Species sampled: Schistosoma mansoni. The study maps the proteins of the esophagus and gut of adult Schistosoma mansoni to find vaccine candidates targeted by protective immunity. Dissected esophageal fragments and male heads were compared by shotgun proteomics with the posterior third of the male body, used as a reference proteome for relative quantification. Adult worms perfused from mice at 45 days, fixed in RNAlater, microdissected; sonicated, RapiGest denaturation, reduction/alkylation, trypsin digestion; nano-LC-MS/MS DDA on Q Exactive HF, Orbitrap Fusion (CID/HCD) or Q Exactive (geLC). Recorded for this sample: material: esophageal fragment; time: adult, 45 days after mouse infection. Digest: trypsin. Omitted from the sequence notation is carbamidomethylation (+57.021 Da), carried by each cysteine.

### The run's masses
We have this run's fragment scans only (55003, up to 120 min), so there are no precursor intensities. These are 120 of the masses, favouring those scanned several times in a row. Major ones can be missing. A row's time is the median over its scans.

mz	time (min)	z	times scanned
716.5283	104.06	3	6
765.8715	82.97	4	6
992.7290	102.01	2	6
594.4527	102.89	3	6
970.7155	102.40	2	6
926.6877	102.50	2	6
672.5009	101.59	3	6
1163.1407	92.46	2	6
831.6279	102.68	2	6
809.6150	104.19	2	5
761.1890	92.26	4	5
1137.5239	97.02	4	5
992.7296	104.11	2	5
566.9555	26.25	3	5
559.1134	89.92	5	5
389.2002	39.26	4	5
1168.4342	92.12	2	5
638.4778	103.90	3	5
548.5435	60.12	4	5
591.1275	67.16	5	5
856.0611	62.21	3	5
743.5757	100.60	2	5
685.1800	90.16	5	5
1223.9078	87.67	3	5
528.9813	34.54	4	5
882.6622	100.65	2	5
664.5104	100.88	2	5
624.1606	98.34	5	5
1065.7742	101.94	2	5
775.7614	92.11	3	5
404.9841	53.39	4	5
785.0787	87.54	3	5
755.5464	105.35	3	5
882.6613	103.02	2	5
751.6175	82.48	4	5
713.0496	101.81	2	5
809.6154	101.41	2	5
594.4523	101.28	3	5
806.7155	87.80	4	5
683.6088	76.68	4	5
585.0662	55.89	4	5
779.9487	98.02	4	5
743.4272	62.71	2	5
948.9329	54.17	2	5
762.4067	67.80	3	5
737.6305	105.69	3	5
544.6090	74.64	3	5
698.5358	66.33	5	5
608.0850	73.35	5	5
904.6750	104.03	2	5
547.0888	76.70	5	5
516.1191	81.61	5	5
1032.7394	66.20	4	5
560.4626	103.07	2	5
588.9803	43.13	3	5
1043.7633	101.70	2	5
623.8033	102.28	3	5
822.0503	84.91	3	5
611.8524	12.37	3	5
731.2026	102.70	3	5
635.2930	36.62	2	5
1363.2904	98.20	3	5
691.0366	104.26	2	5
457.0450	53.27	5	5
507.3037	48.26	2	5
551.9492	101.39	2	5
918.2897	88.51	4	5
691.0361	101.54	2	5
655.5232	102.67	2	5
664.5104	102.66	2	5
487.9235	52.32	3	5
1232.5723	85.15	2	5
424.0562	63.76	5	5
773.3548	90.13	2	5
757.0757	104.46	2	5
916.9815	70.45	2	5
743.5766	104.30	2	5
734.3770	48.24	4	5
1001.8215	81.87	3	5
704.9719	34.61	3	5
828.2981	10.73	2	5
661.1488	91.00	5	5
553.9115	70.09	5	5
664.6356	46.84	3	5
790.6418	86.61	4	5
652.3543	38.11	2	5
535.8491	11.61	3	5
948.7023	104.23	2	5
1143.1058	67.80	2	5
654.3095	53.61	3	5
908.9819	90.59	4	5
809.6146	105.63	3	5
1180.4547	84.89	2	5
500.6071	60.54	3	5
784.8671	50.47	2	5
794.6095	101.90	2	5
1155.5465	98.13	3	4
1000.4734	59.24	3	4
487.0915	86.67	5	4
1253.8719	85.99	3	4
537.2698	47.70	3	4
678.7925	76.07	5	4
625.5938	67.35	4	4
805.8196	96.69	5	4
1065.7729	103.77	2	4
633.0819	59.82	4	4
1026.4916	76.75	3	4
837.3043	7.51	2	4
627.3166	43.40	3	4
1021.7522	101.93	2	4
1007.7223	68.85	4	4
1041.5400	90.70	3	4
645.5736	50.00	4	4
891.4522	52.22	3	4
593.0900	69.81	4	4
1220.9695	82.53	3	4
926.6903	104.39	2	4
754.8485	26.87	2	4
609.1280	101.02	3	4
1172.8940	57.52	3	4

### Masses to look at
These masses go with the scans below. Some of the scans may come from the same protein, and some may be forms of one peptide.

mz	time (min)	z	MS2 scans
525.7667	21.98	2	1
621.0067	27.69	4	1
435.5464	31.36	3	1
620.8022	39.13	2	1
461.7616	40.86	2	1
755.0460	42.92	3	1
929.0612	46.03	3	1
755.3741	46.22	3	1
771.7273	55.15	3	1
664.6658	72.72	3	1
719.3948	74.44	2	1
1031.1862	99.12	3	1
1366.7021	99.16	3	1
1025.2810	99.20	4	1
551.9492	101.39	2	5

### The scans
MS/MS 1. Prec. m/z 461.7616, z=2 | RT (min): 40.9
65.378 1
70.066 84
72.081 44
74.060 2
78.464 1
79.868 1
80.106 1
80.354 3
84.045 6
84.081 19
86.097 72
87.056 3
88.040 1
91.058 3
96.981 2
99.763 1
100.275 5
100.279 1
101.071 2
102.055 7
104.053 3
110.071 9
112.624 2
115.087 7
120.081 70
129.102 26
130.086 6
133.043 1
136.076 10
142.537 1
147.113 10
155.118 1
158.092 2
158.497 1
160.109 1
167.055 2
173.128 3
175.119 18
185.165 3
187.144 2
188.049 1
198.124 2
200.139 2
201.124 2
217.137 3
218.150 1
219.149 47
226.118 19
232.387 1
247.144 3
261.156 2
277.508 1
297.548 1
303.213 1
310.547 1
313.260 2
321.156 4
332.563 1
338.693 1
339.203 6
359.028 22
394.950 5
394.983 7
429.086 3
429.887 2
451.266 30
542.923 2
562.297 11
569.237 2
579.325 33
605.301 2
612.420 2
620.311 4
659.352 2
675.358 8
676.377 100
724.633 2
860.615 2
Suggested sequence: FVPQIYR
How sure: 80%
Protein: PID domain-containing protein (A0A3Q0KLQ8), if the peptide is right
Assigned peaks: 676.377: y_5, 70.066: imm P, 86.097: imm L/I, 120.081: imm F, 219.149: a_2, 72.081: imm V, 579.325: y_4, 451.266: y_3, 226.118: int PQ, 175.119: y_1, 562.297: y_4-17, 136.076: imm Y, 84.045: imm Q-17, 339.203: int PQI, 321.156: y_2-17, 247.144: b_2, 659.352: y_5-17, 158.092: y_1-17, 198.124: int PQ-28, 101.071: imm Q, 338.693: y_5^2

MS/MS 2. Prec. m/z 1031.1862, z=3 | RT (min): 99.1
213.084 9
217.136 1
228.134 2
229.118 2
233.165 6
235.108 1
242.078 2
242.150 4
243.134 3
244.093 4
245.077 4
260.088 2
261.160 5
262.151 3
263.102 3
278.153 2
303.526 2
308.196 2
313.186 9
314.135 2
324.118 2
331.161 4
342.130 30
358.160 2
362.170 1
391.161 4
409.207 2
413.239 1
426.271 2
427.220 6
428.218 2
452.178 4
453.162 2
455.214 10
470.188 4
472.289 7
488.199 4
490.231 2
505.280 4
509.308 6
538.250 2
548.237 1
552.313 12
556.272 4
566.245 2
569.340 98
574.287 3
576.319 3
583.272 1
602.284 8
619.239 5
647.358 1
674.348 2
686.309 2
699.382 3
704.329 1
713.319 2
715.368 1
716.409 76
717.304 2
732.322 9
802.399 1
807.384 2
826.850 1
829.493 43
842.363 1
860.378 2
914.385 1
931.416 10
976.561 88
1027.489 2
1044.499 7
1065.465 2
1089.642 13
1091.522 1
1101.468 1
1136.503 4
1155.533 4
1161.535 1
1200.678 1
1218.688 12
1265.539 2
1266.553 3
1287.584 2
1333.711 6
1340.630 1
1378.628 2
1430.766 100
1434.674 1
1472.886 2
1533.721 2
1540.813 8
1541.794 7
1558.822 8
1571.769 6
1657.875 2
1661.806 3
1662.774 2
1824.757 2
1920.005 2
Suggested sequence: GSDVEMLQALQDFVQPDEIFIFPPISR
How sure: 99%
Protein: Adenylate cyclase type 9 (A0A3Q0KJS6)
Assigned peaks: 1430.766: y_12, 569.340: y_5, 976.561: y_8, 716.409: y_6, 829.493: y_7, 342.130: int PDE, 1089.642: y_9, 1218.688: y_10, 552.313: y_5-17, 455.214: int PDEI, 931.416: b_9, 313.186: int LQA, 732.322: b_7, 1540.813: y_13-18, 602.284: int PDEIF, 1558.822: y_13, 472.289: y_4, 1044.499: b_10, 1541.794: y_13-17, 233.165: int IF-28, 1333.711: y_11, 619.239: b_6, 261.160: int IF, 242.150: int LQ, 470.188: b_5-18, 488.199: b_5, 1155.533: b_11-17, 505.280: int FIFP, 245.077: int DE, 391.161: int QDF, 244.093: int QD, 262.151: y_2, 263.102: int DF, 243.134: int EI, 699.382: y_6-17, 1287.584: b_12, 260.088: b_3, 324.118: int PDE-18, 426.271: int LQAL, 860.378: b_8, 229.118: int VE, 490.231: int QDFV, 358.160: int DEI, 1920.005: y_16, 1533.721: b_14, 1657.875: y_14, 242.078: b_3-18, 228.134: y_4-17^2, 308.196: int PPI, 715.368: int PDEIFI, 1200.678: y_10-18, 704.329: a_7, 362.170: int DFV, 842.363: b_8-18, 235.108: int DF-28, 914.385: b_9-17

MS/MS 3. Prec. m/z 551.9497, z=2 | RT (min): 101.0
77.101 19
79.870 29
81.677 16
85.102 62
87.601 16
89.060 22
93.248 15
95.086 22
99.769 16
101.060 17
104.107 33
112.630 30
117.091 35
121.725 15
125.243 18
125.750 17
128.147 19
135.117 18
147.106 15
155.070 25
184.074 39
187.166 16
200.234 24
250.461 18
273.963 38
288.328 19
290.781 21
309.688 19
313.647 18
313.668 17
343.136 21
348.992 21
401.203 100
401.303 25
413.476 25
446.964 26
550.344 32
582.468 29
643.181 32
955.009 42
Suggested sequence: no reliable match

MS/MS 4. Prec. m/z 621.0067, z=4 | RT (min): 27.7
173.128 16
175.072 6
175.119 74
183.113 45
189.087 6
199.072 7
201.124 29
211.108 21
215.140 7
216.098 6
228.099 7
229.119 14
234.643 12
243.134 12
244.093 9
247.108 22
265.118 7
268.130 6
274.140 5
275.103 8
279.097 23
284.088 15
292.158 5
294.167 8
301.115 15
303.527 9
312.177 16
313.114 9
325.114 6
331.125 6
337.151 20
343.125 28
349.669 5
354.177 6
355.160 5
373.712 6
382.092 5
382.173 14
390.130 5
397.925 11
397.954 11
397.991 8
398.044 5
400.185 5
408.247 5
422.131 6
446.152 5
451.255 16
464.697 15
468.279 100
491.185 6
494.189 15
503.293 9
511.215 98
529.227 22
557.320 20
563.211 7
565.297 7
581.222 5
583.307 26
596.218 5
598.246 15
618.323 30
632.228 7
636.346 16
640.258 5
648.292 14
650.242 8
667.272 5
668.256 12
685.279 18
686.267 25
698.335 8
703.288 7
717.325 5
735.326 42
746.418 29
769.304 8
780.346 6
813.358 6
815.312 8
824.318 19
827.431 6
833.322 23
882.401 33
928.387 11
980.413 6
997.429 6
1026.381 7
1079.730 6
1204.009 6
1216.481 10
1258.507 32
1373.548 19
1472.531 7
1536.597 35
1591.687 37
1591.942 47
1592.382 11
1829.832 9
Suggested sequence: EVGNESSIEYDTNDDDDDHRR
How sure: 99%
Protein: Adenylate cyclase type 9 (A0A3Q0KJS6)
Assigned peaks: 468.279: y_3, 511.215: b_5-18, 175.119: y_1, 1536.597: y_12, 1258.507: y_10, 201.124: a_2, 583.307: y_4, 686.267: b_7-17, 833.322: y_13^2, 279.097: int YD, 529.227: b_5, 211.108: b_2-18, 824.318: y_13-18^2, 685.279: b_7-18, 451.255: y_3-17, 301.115: int GNE, 494.189: int YDTN, 598.246: b_6-18, 464.697: y_7^2, 382.173: b_4-18, 229.119: b_2, 234.643: y_3^2, 243.134: int IE, 928.387: y_7, 244.093: int NE, 313.114: int NES-18, 698.335: y_5, 294.167: int HR, 215.140: int IE-28, 703.288: b_7, 565.297: y_4-18, 1026.381: y_8-17, 813.358: y_6, 216.098: int TN, 268.130: b_3-18, 175.072: int SS, 331.125: int NES, 400.185: b_4, 446.152: int DTND, 349.669: y_5^2, 292.158: y_4^2

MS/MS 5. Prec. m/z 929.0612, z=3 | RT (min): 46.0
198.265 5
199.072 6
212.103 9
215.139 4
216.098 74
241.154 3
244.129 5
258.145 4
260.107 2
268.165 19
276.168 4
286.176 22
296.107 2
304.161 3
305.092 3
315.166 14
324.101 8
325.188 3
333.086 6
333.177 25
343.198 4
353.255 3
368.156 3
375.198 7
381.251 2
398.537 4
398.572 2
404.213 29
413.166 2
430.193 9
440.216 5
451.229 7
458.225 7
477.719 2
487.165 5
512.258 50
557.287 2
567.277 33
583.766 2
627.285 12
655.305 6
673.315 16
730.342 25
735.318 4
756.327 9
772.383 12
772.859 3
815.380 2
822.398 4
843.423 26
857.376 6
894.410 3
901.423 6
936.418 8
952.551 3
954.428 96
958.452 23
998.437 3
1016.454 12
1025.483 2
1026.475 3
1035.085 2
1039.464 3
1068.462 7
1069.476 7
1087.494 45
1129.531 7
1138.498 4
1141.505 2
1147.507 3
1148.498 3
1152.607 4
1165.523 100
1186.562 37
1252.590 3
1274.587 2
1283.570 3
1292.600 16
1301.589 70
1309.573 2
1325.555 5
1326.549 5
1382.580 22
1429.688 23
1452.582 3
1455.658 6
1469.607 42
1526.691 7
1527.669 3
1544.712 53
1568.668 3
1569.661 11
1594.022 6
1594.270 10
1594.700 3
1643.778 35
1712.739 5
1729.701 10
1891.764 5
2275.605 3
Suggested sequence: IATLGDCYYCVSGCPNPTEDHAER
How sure: 99%
Protein: Adenylate cyclase type 9 (A0A3Q0KJS6)
Assigned peaks: 1165.523: y_10, 954.428: y_8, 512.258: y_4, 1469.607: y_13, 286.176: b_3, 1382.580: y_12, 268.165: b_3-18, 627.285: y_5, 756.327: y_6, 936.418: y_8-18, 375.198: y_3, 1068.462: y_9, 857.376: y_7, 333.086: int GDC, 244.129: int VSG, 1326.549: y_11 13C, 1891.764: y_16, 1325.555: y_11, 487.165: int CYY, 343.198: int ATLG, 1148.498: y_10-17, 1147.507: y_10-18, 1452.582: y_13-17, 1568.668: y_14, 894.410: b_8, 304.161: y_2, 1039.464: b_9-18, 305.092: int SGC, 477.719: y_8^2, 381.251: b_4-18
Likely co-fragmented peptide: SQVDKDVEDLYYAGEK/2 at m/z 929.94, with 216.098: b_2, 315.166: b_3, 333.177: y_3, 404.213: y_4, 430.193: b_4, 567.277: y_5, 673.315: b_6, 730.342: y_6, 772.383: b_7, 843.423: y_7, 901.423: b_8, 958.452: y_8, 1016.454: b_9, 1087.494: y_9, 1129.531: b_10, 1186.562: y_10, 1292.600: b_11, 1301.589: y_11, 1429.688: y_12, 1455.658: b_12, 1544.712: y_13, 1643.778: y_14

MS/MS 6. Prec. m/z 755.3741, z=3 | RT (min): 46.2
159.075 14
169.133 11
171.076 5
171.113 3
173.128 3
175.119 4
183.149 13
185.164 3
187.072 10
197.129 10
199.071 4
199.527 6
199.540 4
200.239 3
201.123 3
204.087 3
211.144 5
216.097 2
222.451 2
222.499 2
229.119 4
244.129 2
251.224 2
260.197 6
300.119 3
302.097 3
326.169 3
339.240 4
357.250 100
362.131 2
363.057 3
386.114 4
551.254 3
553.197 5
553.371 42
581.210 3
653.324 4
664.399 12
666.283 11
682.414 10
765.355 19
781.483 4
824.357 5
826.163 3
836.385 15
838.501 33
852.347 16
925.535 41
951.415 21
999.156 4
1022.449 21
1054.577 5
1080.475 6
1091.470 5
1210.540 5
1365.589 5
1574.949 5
Suggested sequence: GEN[Deamidated]GENHLVASTESGVEPVPLK
How sure: 95%
Protein: Uncharacterized protein (A0A3Q0KMI6)
Assigned peaks: 357.250: y_3, 553.371: y_5, 925.535: y_9, 838.501: y_8, 1022.449: b_10, 951.415: b_9, 852.347: b_8, 159.075: a_2, 183.149: int PL-28, 664.399: y_6-18, 169.133: int PV-28, 197.129: int PV, 187.072: b_2, 682.414: y_6, 260.197: y_2, 1091.470: b_11-18, 1054.577: y_10, 824.357: a_8, 211.144: int PL, 1210.540: b_12, 781.483: y_7, 229.119: int VE, 339.240: y_3-18, 171.113: int VA, 302.097: b_3, 201.123: int VE-28, 326.169: int VEP, 244.129: int SGV

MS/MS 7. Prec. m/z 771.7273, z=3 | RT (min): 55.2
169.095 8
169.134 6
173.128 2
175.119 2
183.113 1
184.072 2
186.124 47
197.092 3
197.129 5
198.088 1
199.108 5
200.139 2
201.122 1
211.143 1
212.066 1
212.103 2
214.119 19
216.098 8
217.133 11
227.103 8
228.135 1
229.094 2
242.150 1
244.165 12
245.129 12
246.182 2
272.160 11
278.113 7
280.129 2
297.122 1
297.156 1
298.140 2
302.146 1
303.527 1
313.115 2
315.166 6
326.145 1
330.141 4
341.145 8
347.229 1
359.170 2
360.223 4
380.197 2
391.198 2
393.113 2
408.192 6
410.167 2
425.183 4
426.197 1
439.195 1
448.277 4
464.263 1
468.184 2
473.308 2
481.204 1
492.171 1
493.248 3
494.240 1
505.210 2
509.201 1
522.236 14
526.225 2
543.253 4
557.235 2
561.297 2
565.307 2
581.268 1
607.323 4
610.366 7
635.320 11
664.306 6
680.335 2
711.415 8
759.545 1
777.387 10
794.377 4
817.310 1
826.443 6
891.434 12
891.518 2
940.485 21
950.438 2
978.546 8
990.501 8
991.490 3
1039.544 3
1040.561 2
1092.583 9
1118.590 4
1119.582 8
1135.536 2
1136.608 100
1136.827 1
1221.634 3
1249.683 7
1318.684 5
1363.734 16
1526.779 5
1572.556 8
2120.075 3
Suggested sequence: NVTNNPFYNLPVNDTHLNVK
How sure: 99%
Protein: PID domain-containing protein (A0A3Q0KLQ8)
Assigned peaks: 1136.608: y_10, 186.124: a_2, 940.485: y_8, 214.119: b_2, 1363.734: y_12, 522.236: int NPFY, 245.129: int PF, 635.320: int PFYNL, 217.133: int PF-28, 1119.582: y_10-17, 216.098: int TN, 711.415: y_6, 1249.683: y_11, 278.113: int YN, 610.366: y_5, 664.306: int PVNDTH, 408.192: int PFY, 826.443: y_7, 169.134: int PV-28, 315.166: b_3, 197.129: int PV, 1526.779: y_13, 543.253: b_5, 330.141: int TNN, 425.183: int FYN, 1118.590: y_10-18, 360.223: y_3, 197.092: b_2-17, 1039.544: y_9, 991.490: y_17-17^2, 212.103: int NP, 526.225: b_5-17, 200.139: int NL-28, 391.198: int YNL, 359.170: int NPF, 246.182: y_2, 298.140: b_3-17, 473.308: y_4, 229.094: int NN, 173.128: int VT-28, 950.438: b_8, 468.184: int NDTH, 297.156: b_3-18, 326.145: int NNP, 228.135: int NL, 426.197: int PVND, 464.263: int HLNV, 198.088: int TN-18, 211.143: int LP, 201.122: int VT, 183.113: int VT-18

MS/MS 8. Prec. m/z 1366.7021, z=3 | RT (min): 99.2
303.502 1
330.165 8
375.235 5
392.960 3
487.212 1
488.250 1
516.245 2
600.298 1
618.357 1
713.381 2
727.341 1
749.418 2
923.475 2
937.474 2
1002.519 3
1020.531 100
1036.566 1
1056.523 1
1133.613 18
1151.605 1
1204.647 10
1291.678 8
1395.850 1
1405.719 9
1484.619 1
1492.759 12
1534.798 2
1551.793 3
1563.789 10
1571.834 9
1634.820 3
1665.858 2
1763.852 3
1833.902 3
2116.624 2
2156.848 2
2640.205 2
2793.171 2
Suggested sequence: TIDWPNPLTLSEAILSEQAAIAEAASNSALPSSSSSILSR
How sure: 90%
Protein: Uncharacterized protein (G4M0C1)
Assigned peaks: 1020.531: y_10, 1133.613: y_11, 1492.759: y_15, 1563.789: y_16, 1204.647: y_12, 1405.719: y_14, 330.165: b_3, 1291.678: y_13, 375.235: y_3, 1634.820: y_17, 1002.519: y_10-18, 1763.852: y_18, 1551.793: b_14, 749.418: y_7, 923.475: y_9, 1534.798: b_14-17, 937.474: b_8, 516.245: b_4, 488.250: a_4, 1151.605: b_10, 727.341: b_6

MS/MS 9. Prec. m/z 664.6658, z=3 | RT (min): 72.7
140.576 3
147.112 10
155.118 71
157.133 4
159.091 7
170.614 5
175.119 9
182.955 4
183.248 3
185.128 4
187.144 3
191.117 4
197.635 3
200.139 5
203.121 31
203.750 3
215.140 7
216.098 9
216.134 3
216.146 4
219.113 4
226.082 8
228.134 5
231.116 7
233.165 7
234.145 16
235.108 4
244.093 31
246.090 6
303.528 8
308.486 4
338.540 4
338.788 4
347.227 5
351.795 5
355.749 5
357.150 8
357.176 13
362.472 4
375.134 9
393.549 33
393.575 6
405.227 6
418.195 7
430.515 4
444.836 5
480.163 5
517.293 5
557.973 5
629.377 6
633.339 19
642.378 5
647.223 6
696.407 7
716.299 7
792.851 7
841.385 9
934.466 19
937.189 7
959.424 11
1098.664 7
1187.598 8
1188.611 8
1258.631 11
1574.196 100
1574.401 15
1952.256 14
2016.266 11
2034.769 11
Suggested sequence: VMNEIFADFEHQLALSK
How sure: 90%
Protein: Adenylate cyclase type 9 (A0A3Q0KJS6)
Assigned peaks: 203.121: a_2, 234.145: y_2, 1258.631: y_11, 147.112: y_1, 1188.611: y_10 13C, 1187.598: y_10, 231.116: b_2, 642.378: y_6-17, 347.227: y_3, 216.134: y_2-18

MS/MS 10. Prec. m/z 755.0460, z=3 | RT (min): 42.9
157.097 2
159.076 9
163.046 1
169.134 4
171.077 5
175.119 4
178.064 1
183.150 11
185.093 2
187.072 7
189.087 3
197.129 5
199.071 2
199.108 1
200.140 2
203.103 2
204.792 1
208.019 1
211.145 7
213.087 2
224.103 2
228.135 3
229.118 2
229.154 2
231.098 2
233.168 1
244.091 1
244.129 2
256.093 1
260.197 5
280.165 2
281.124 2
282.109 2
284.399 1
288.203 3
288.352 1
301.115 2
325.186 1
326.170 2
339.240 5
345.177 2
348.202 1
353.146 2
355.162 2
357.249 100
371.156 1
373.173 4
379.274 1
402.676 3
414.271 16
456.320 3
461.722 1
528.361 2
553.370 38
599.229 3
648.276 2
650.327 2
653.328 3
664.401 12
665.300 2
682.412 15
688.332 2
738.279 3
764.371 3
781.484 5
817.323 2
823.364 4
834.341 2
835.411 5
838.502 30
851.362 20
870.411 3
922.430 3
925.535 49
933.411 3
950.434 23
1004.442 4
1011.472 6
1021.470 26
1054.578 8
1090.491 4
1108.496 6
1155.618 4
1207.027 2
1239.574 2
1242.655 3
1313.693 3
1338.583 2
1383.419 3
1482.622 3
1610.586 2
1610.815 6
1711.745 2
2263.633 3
Against scan 6, the neutral mass is about 0.98 Da lighter. Recurring here: scan 6's y_2, y_3, y_5, y_6, y_7, y_8, y_9 and y_10. Shifted by that mass: scan 6's b_3 to 301.115, b_8 to 851.362, b_9 to 950.434, b_10 to 1021.470.
Suggested sequence: GENGENHLVASTESGVEPVPLK
How sure: 99%
Protein: Uncharacterized protein (A0A3Q0KMI6)
Assigned peaks: 357.249: y_3, 925.535: y_9, 553.370: y_5, 838.502: y_8, 1021.470: b_10, 950.434: b_9, 851.362: b_8, 682.412: y_6, 664.401: y_6-18, 183.150: int PL-28, 159.076: a_2, 1054.578: y_10, 211.145: int PL, 187.072: b_2, 1108.496: b_11, 197.129: int PV, 260.197: y_2, 339.240: y_3-18, 171.077: int ST-18, 781.484: y_7, 373.173: int ESGV, 823.364: a_8, 169.134: int PV-28, 1004.442: b_10-17, 1155.618: y_11, 1090.491: b_11-18, 1242.655: y_12, 1313.693: y_13, 933.411: b_9-17, 738.279: b_7, 189.087: int ST, 922.430: a_9, 456.320: y_4, 301.115: b_3, 213.087: int TE-18, 834.341: b_8-17, 1338.583: b_13, 231.098: int TE, 244.129: int SGV, 203.103: int TE-28, 229.118: int VE, 326.170: int VEP, 157.097: int GV, 244.091: int EN

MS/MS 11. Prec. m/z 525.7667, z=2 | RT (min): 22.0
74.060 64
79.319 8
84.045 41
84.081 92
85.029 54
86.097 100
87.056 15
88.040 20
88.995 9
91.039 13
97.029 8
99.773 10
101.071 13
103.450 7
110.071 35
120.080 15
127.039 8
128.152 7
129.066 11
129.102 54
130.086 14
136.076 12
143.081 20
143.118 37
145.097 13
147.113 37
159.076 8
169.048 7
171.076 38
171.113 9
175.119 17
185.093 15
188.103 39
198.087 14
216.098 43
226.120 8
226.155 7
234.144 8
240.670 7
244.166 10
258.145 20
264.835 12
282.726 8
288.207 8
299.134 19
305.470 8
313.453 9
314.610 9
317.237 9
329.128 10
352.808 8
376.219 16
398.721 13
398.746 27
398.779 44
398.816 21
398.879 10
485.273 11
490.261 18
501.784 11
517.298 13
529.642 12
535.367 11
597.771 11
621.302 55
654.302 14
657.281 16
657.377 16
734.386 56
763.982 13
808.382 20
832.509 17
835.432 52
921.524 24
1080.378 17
Suggested sequence: NTTIMNTQK
How sure: 99%
Protein: Uncharacterized protein (A0A3Q0KMI6)
Assigned peaks: 86.097: imm L/I, 84.081: imm K-17, 74.060: imm T, 734.386: y_6, 621.302: y_5, 129.102: y_1-18, 835.432: y_7, 216.098: b_2, 84.045: imm Q-17, 188.103: a_2, 147.113: y_1, 258.145: y_2-17, 299.134: b_3-18, 490.261: y_4, 376.219: y_3, 87.056: a_1, 198.087: b_2-18, 130.086: y_1-17, 101.071: imm Q

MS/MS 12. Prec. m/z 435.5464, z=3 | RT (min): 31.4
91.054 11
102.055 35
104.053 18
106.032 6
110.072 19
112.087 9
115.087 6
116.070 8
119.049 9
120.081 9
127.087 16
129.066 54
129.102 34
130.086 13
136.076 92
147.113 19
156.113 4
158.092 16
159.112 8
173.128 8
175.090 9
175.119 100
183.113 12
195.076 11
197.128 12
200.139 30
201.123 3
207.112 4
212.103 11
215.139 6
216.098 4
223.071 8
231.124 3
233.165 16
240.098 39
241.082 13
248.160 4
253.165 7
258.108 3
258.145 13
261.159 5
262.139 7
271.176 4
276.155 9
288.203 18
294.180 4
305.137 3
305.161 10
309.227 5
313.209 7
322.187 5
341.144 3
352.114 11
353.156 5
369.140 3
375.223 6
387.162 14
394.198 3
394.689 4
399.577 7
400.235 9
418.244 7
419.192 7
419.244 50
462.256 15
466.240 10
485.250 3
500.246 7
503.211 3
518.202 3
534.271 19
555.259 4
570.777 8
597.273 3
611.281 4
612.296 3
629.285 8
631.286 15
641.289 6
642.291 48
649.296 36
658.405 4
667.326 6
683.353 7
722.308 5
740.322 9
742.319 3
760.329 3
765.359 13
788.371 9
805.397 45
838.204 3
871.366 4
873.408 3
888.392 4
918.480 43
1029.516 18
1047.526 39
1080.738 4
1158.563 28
Suggested sequence: EQEIRDDMIR
How sure: 99%
Protein: Adenylate cyclase type 9 (A0A3Q0KJS6)
Assigned peaks: 175.119: y_1, 419.244: y_3, 805.397: y_6, 918.480: y_7, 240.098: b_2-18, 1047.526: y_8, 649.296: y_5, 102.055: a_1, 1158.563: y_9-17, 534.271: y_4, 1029.516: y_8-18, 288.203: y_2, 104.053: imm M, 158.092: y_1-17, 631.286: y_5-18, 387.162: int RDD, 241.082: b_2-17, 788.371: y_6-17, 112.087: imm R-17, 500.246: int IRDD, 271.176: y_2-17, 394.689: y_6-17^2, 518.202: int RDDM, 258.108: b_2, 369.140: b_3-18, 394.198: y_6-18^2

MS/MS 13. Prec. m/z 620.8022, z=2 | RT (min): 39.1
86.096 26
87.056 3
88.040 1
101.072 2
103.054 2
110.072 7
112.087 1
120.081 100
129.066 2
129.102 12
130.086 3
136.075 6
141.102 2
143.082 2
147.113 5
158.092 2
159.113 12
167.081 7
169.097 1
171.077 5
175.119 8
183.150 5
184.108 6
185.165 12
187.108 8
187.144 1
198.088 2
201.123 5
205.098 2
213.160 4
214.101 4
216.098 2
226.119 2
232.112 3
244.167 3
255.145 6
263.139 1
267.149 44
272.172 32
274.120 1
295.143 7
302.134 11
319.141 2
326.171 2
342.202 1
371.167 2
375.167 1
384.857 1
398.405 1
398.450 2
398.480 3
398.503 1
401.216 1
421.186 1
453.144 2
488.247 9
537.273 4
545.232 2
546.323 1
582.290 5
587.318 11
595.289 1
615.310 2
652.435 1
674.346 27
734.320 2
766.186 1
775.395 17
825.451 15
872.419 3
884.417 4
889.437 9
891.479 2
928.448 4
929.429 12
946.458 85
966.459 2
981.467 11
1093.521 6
Suggested sequence: FFGNTSVSEPR
How sure: 99%
Protein: PID domain-containing protein (A0A3Q0KLQ8)
Assigned peaks: 120.081: imm F, 946.458: y_9, 267.149: a_2, 272.172: y_2, 674.346: y_6, 775.395: y_7, 929.429: y_9-17, 159.113: int SV-28, 587.318: y_5, 889.437: y_8, 488.247: y_4, 175.119: y_1, 187.108: int SV, 295.143: b_2, 255.145: y_2-17, 1093.521: y_10, 928.448: y_9-18, 87.056: imm N, 216.098: int NT, 205.098: int FG, 198.088: int NT-18, 158.092: y_1-17, 319.141: int FGN, 169.097: int SV-18, 401.216: y_3, 112.087: imm R-17

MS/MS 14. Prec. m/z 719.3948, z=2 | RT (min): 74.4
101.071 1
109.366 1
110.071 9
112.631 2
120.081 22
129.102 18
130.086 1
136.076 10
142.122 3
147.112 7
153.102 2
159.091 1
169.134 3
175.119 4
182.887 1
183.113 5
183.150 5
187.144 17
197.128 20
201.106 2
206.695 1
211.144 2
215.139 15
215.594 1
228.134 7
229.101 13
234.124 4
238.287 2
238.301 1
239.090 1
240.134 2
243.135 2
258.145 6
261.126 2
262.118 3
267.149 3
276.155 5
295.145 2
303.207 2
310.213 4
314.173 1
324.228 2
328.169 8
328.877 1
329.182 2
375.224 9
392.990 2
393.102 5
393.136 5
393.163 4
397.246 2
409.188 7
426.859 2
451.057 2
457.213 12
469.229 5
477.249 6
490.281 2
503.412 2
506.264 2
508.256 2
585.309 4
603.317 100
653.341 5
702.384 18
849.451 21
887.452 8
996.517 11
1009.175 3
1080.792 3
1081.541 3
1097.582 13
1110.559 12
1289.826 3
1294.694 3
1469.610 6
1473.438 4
Suggested sequence: LTLNFFVPMVEK
How sure: 99%
Protein: Adenylate cyclase type 9 (A0A3Q0KJS6)
Assigned peaks: 603.317: y_5, 120.081: imm F, 849.451: y_7, 197.128: b_2-18, 702.384: y_6, 129.102: y_1-18, 187.144: a_2, 215.139: b_2, 229.101: int PM, 1110.559: y_9, 457.213: int PMVE, 996.517: y_8, 375.224: y_3, 328.169: int VPM, 228.134: int LN, 409.188: int NFF, 147.112: y_1, 258.145: y_2-18, 276.155: y_2, 234.124: int NF-28, 310.213: b_3-18, 585.309: y_5-18, 267.149: int FF-28, 262.118: int NF, 295.145: int FF, 329.182: int TLN, 201.106: int PM-28, 508.256: int NFFV, 506.264: y_4, 130.086: y_1-17

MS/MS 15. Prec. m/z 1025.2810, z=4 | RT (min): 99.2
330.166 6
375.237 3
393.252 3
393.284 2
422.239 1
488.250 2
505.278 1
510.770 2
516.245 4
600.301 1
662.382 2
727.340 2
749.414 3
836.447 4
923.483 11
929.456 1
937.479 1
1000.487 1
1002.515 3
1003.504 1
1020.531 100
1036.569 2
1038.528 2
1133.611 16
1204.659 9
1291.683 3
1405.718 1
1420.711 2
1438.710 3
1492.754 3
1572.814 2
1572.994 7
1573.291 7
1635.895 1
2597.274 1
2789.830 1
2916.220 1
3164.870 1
Same neutral mass as scan 8, at another charge and at about the same time. Shared peaks include scan 8's y_7, y_9, y_10, y_11, y_12, y_13, y_14 and y_15.
Suggested sequence: TIDWPNPLTLSEAILSEQAAIAEAASNSALPSSSSSILSR
How sure: 90%
Protein: Uncharacterized protein (G4M0C1)
Assigned peaks: 1020.531: y_10, 1133.611: y_11, 923.483: y_9, 1204.659: y_12, 330.166: b_3, 836.447: y_8, 516.245: b_4, 1291.683: y_13, 1002.515: y_10-18, 375.237: y_3, 1438.710: b_13, 1492.754: y_15, 749.414: y_7, 1420.711: b_13-18, 488.250: a_4, 510.770: y_10^2, 662.382: y_6, 727.340: b_6, 1572.814: y_32-17^2, 1038.528: b_9, 1405.718: y_14, 937.479: b_8, 422.239: int PNPL, 1003.504: y_10-17

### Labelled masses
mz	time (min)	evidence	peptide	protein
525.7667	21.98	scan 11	NTTIMNTQK	Uncharacterized protein (A0A3Q0KMI6)
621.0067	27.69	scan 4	EVGNESSIEYDTNDDDDDHRR	Adenylate cyclase type 9 (A0A3Q0KJS6)
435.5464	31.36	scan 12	EQEIRDDMIR	Adenylate cyclase type 9 (A0A3Q0KJS6)
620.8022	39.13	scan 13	FFGNTSVSEPR	PID domain-containing protein (A0A3Q0KLQ8)
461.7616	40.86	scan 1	FVPQIYR (uncertain)	PID domain-containing protein (A0A3Q0KLQ8), if the peptide is right
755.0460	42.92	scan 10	GENGENHLVASTESGVEPVPLK	Uncharacterized protein (A0A3Q0KMI6)
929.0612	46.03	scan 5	IATLGDCYYCVSGCPNPTEDHAER	Adenylate cyclase type 9 (A0A3Q0KJS6)
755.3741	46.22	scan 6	GEN[Deamidated]GENHLVASTESGVEPVPLK	Uncharacterized protein (A0A3Q0KMI6)
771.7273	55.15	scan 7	NVTNNPFYNLPVNDTHLNVK	PID domain-containing protein (A0A3Q0KLQ8)
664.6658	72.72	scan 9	VMNEIFADFEHQLALSK	Adenylate cyclase type 9 (A0A3Q0KJS6)
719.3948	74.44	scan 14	LTLNFFVPMVEK	Adenylate cyclase type 9 (A0A3Q0KJS6)
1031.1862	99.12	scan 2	GSDVEMLQALQDFVQPDEIFIFPPISR	Adenylate cyclase type 9 (A0A3Q0KJS6)
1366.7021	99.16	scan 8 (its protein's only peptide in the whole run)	TIDWPNPLTLSEAILSEQAAIAEAASNSALPSSSSSILSR	Uncharacterized protein (G4M0C1) (rests on one peptide)
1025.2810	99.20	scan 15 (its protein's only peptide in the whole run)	TIDWPNPLTLSEAILSEQAAIAEAASNSALPSSSSSILSR	Uncharacterized protein (G4M0C1) (rests on one peptide)
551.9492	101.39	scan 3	unassigned	-

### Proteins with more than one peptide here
- Scans 2, 4, 5, 9, 12 and 14: 6 peptides of Adenylate cyclase type 9 (A0A3Q0KJS6). These scans cover residues 242-251, 265-285, 457-480, 757-795 and 1182-1198 of its 1345 residues.
- Scans 6, 10 and 11: 2 peptides of Uncharacterized protein (A0A3Q0KMI6). These scans cover residues 97-105 and 172-193 of its 233 residues.
- Scans 7 and 13: 2 peptides of PID domain-containing protein (A0A3Q0KLQ8). These scans cover residues 48-58 and 364-383 of its 398 residues. Scan 1 may belong here too.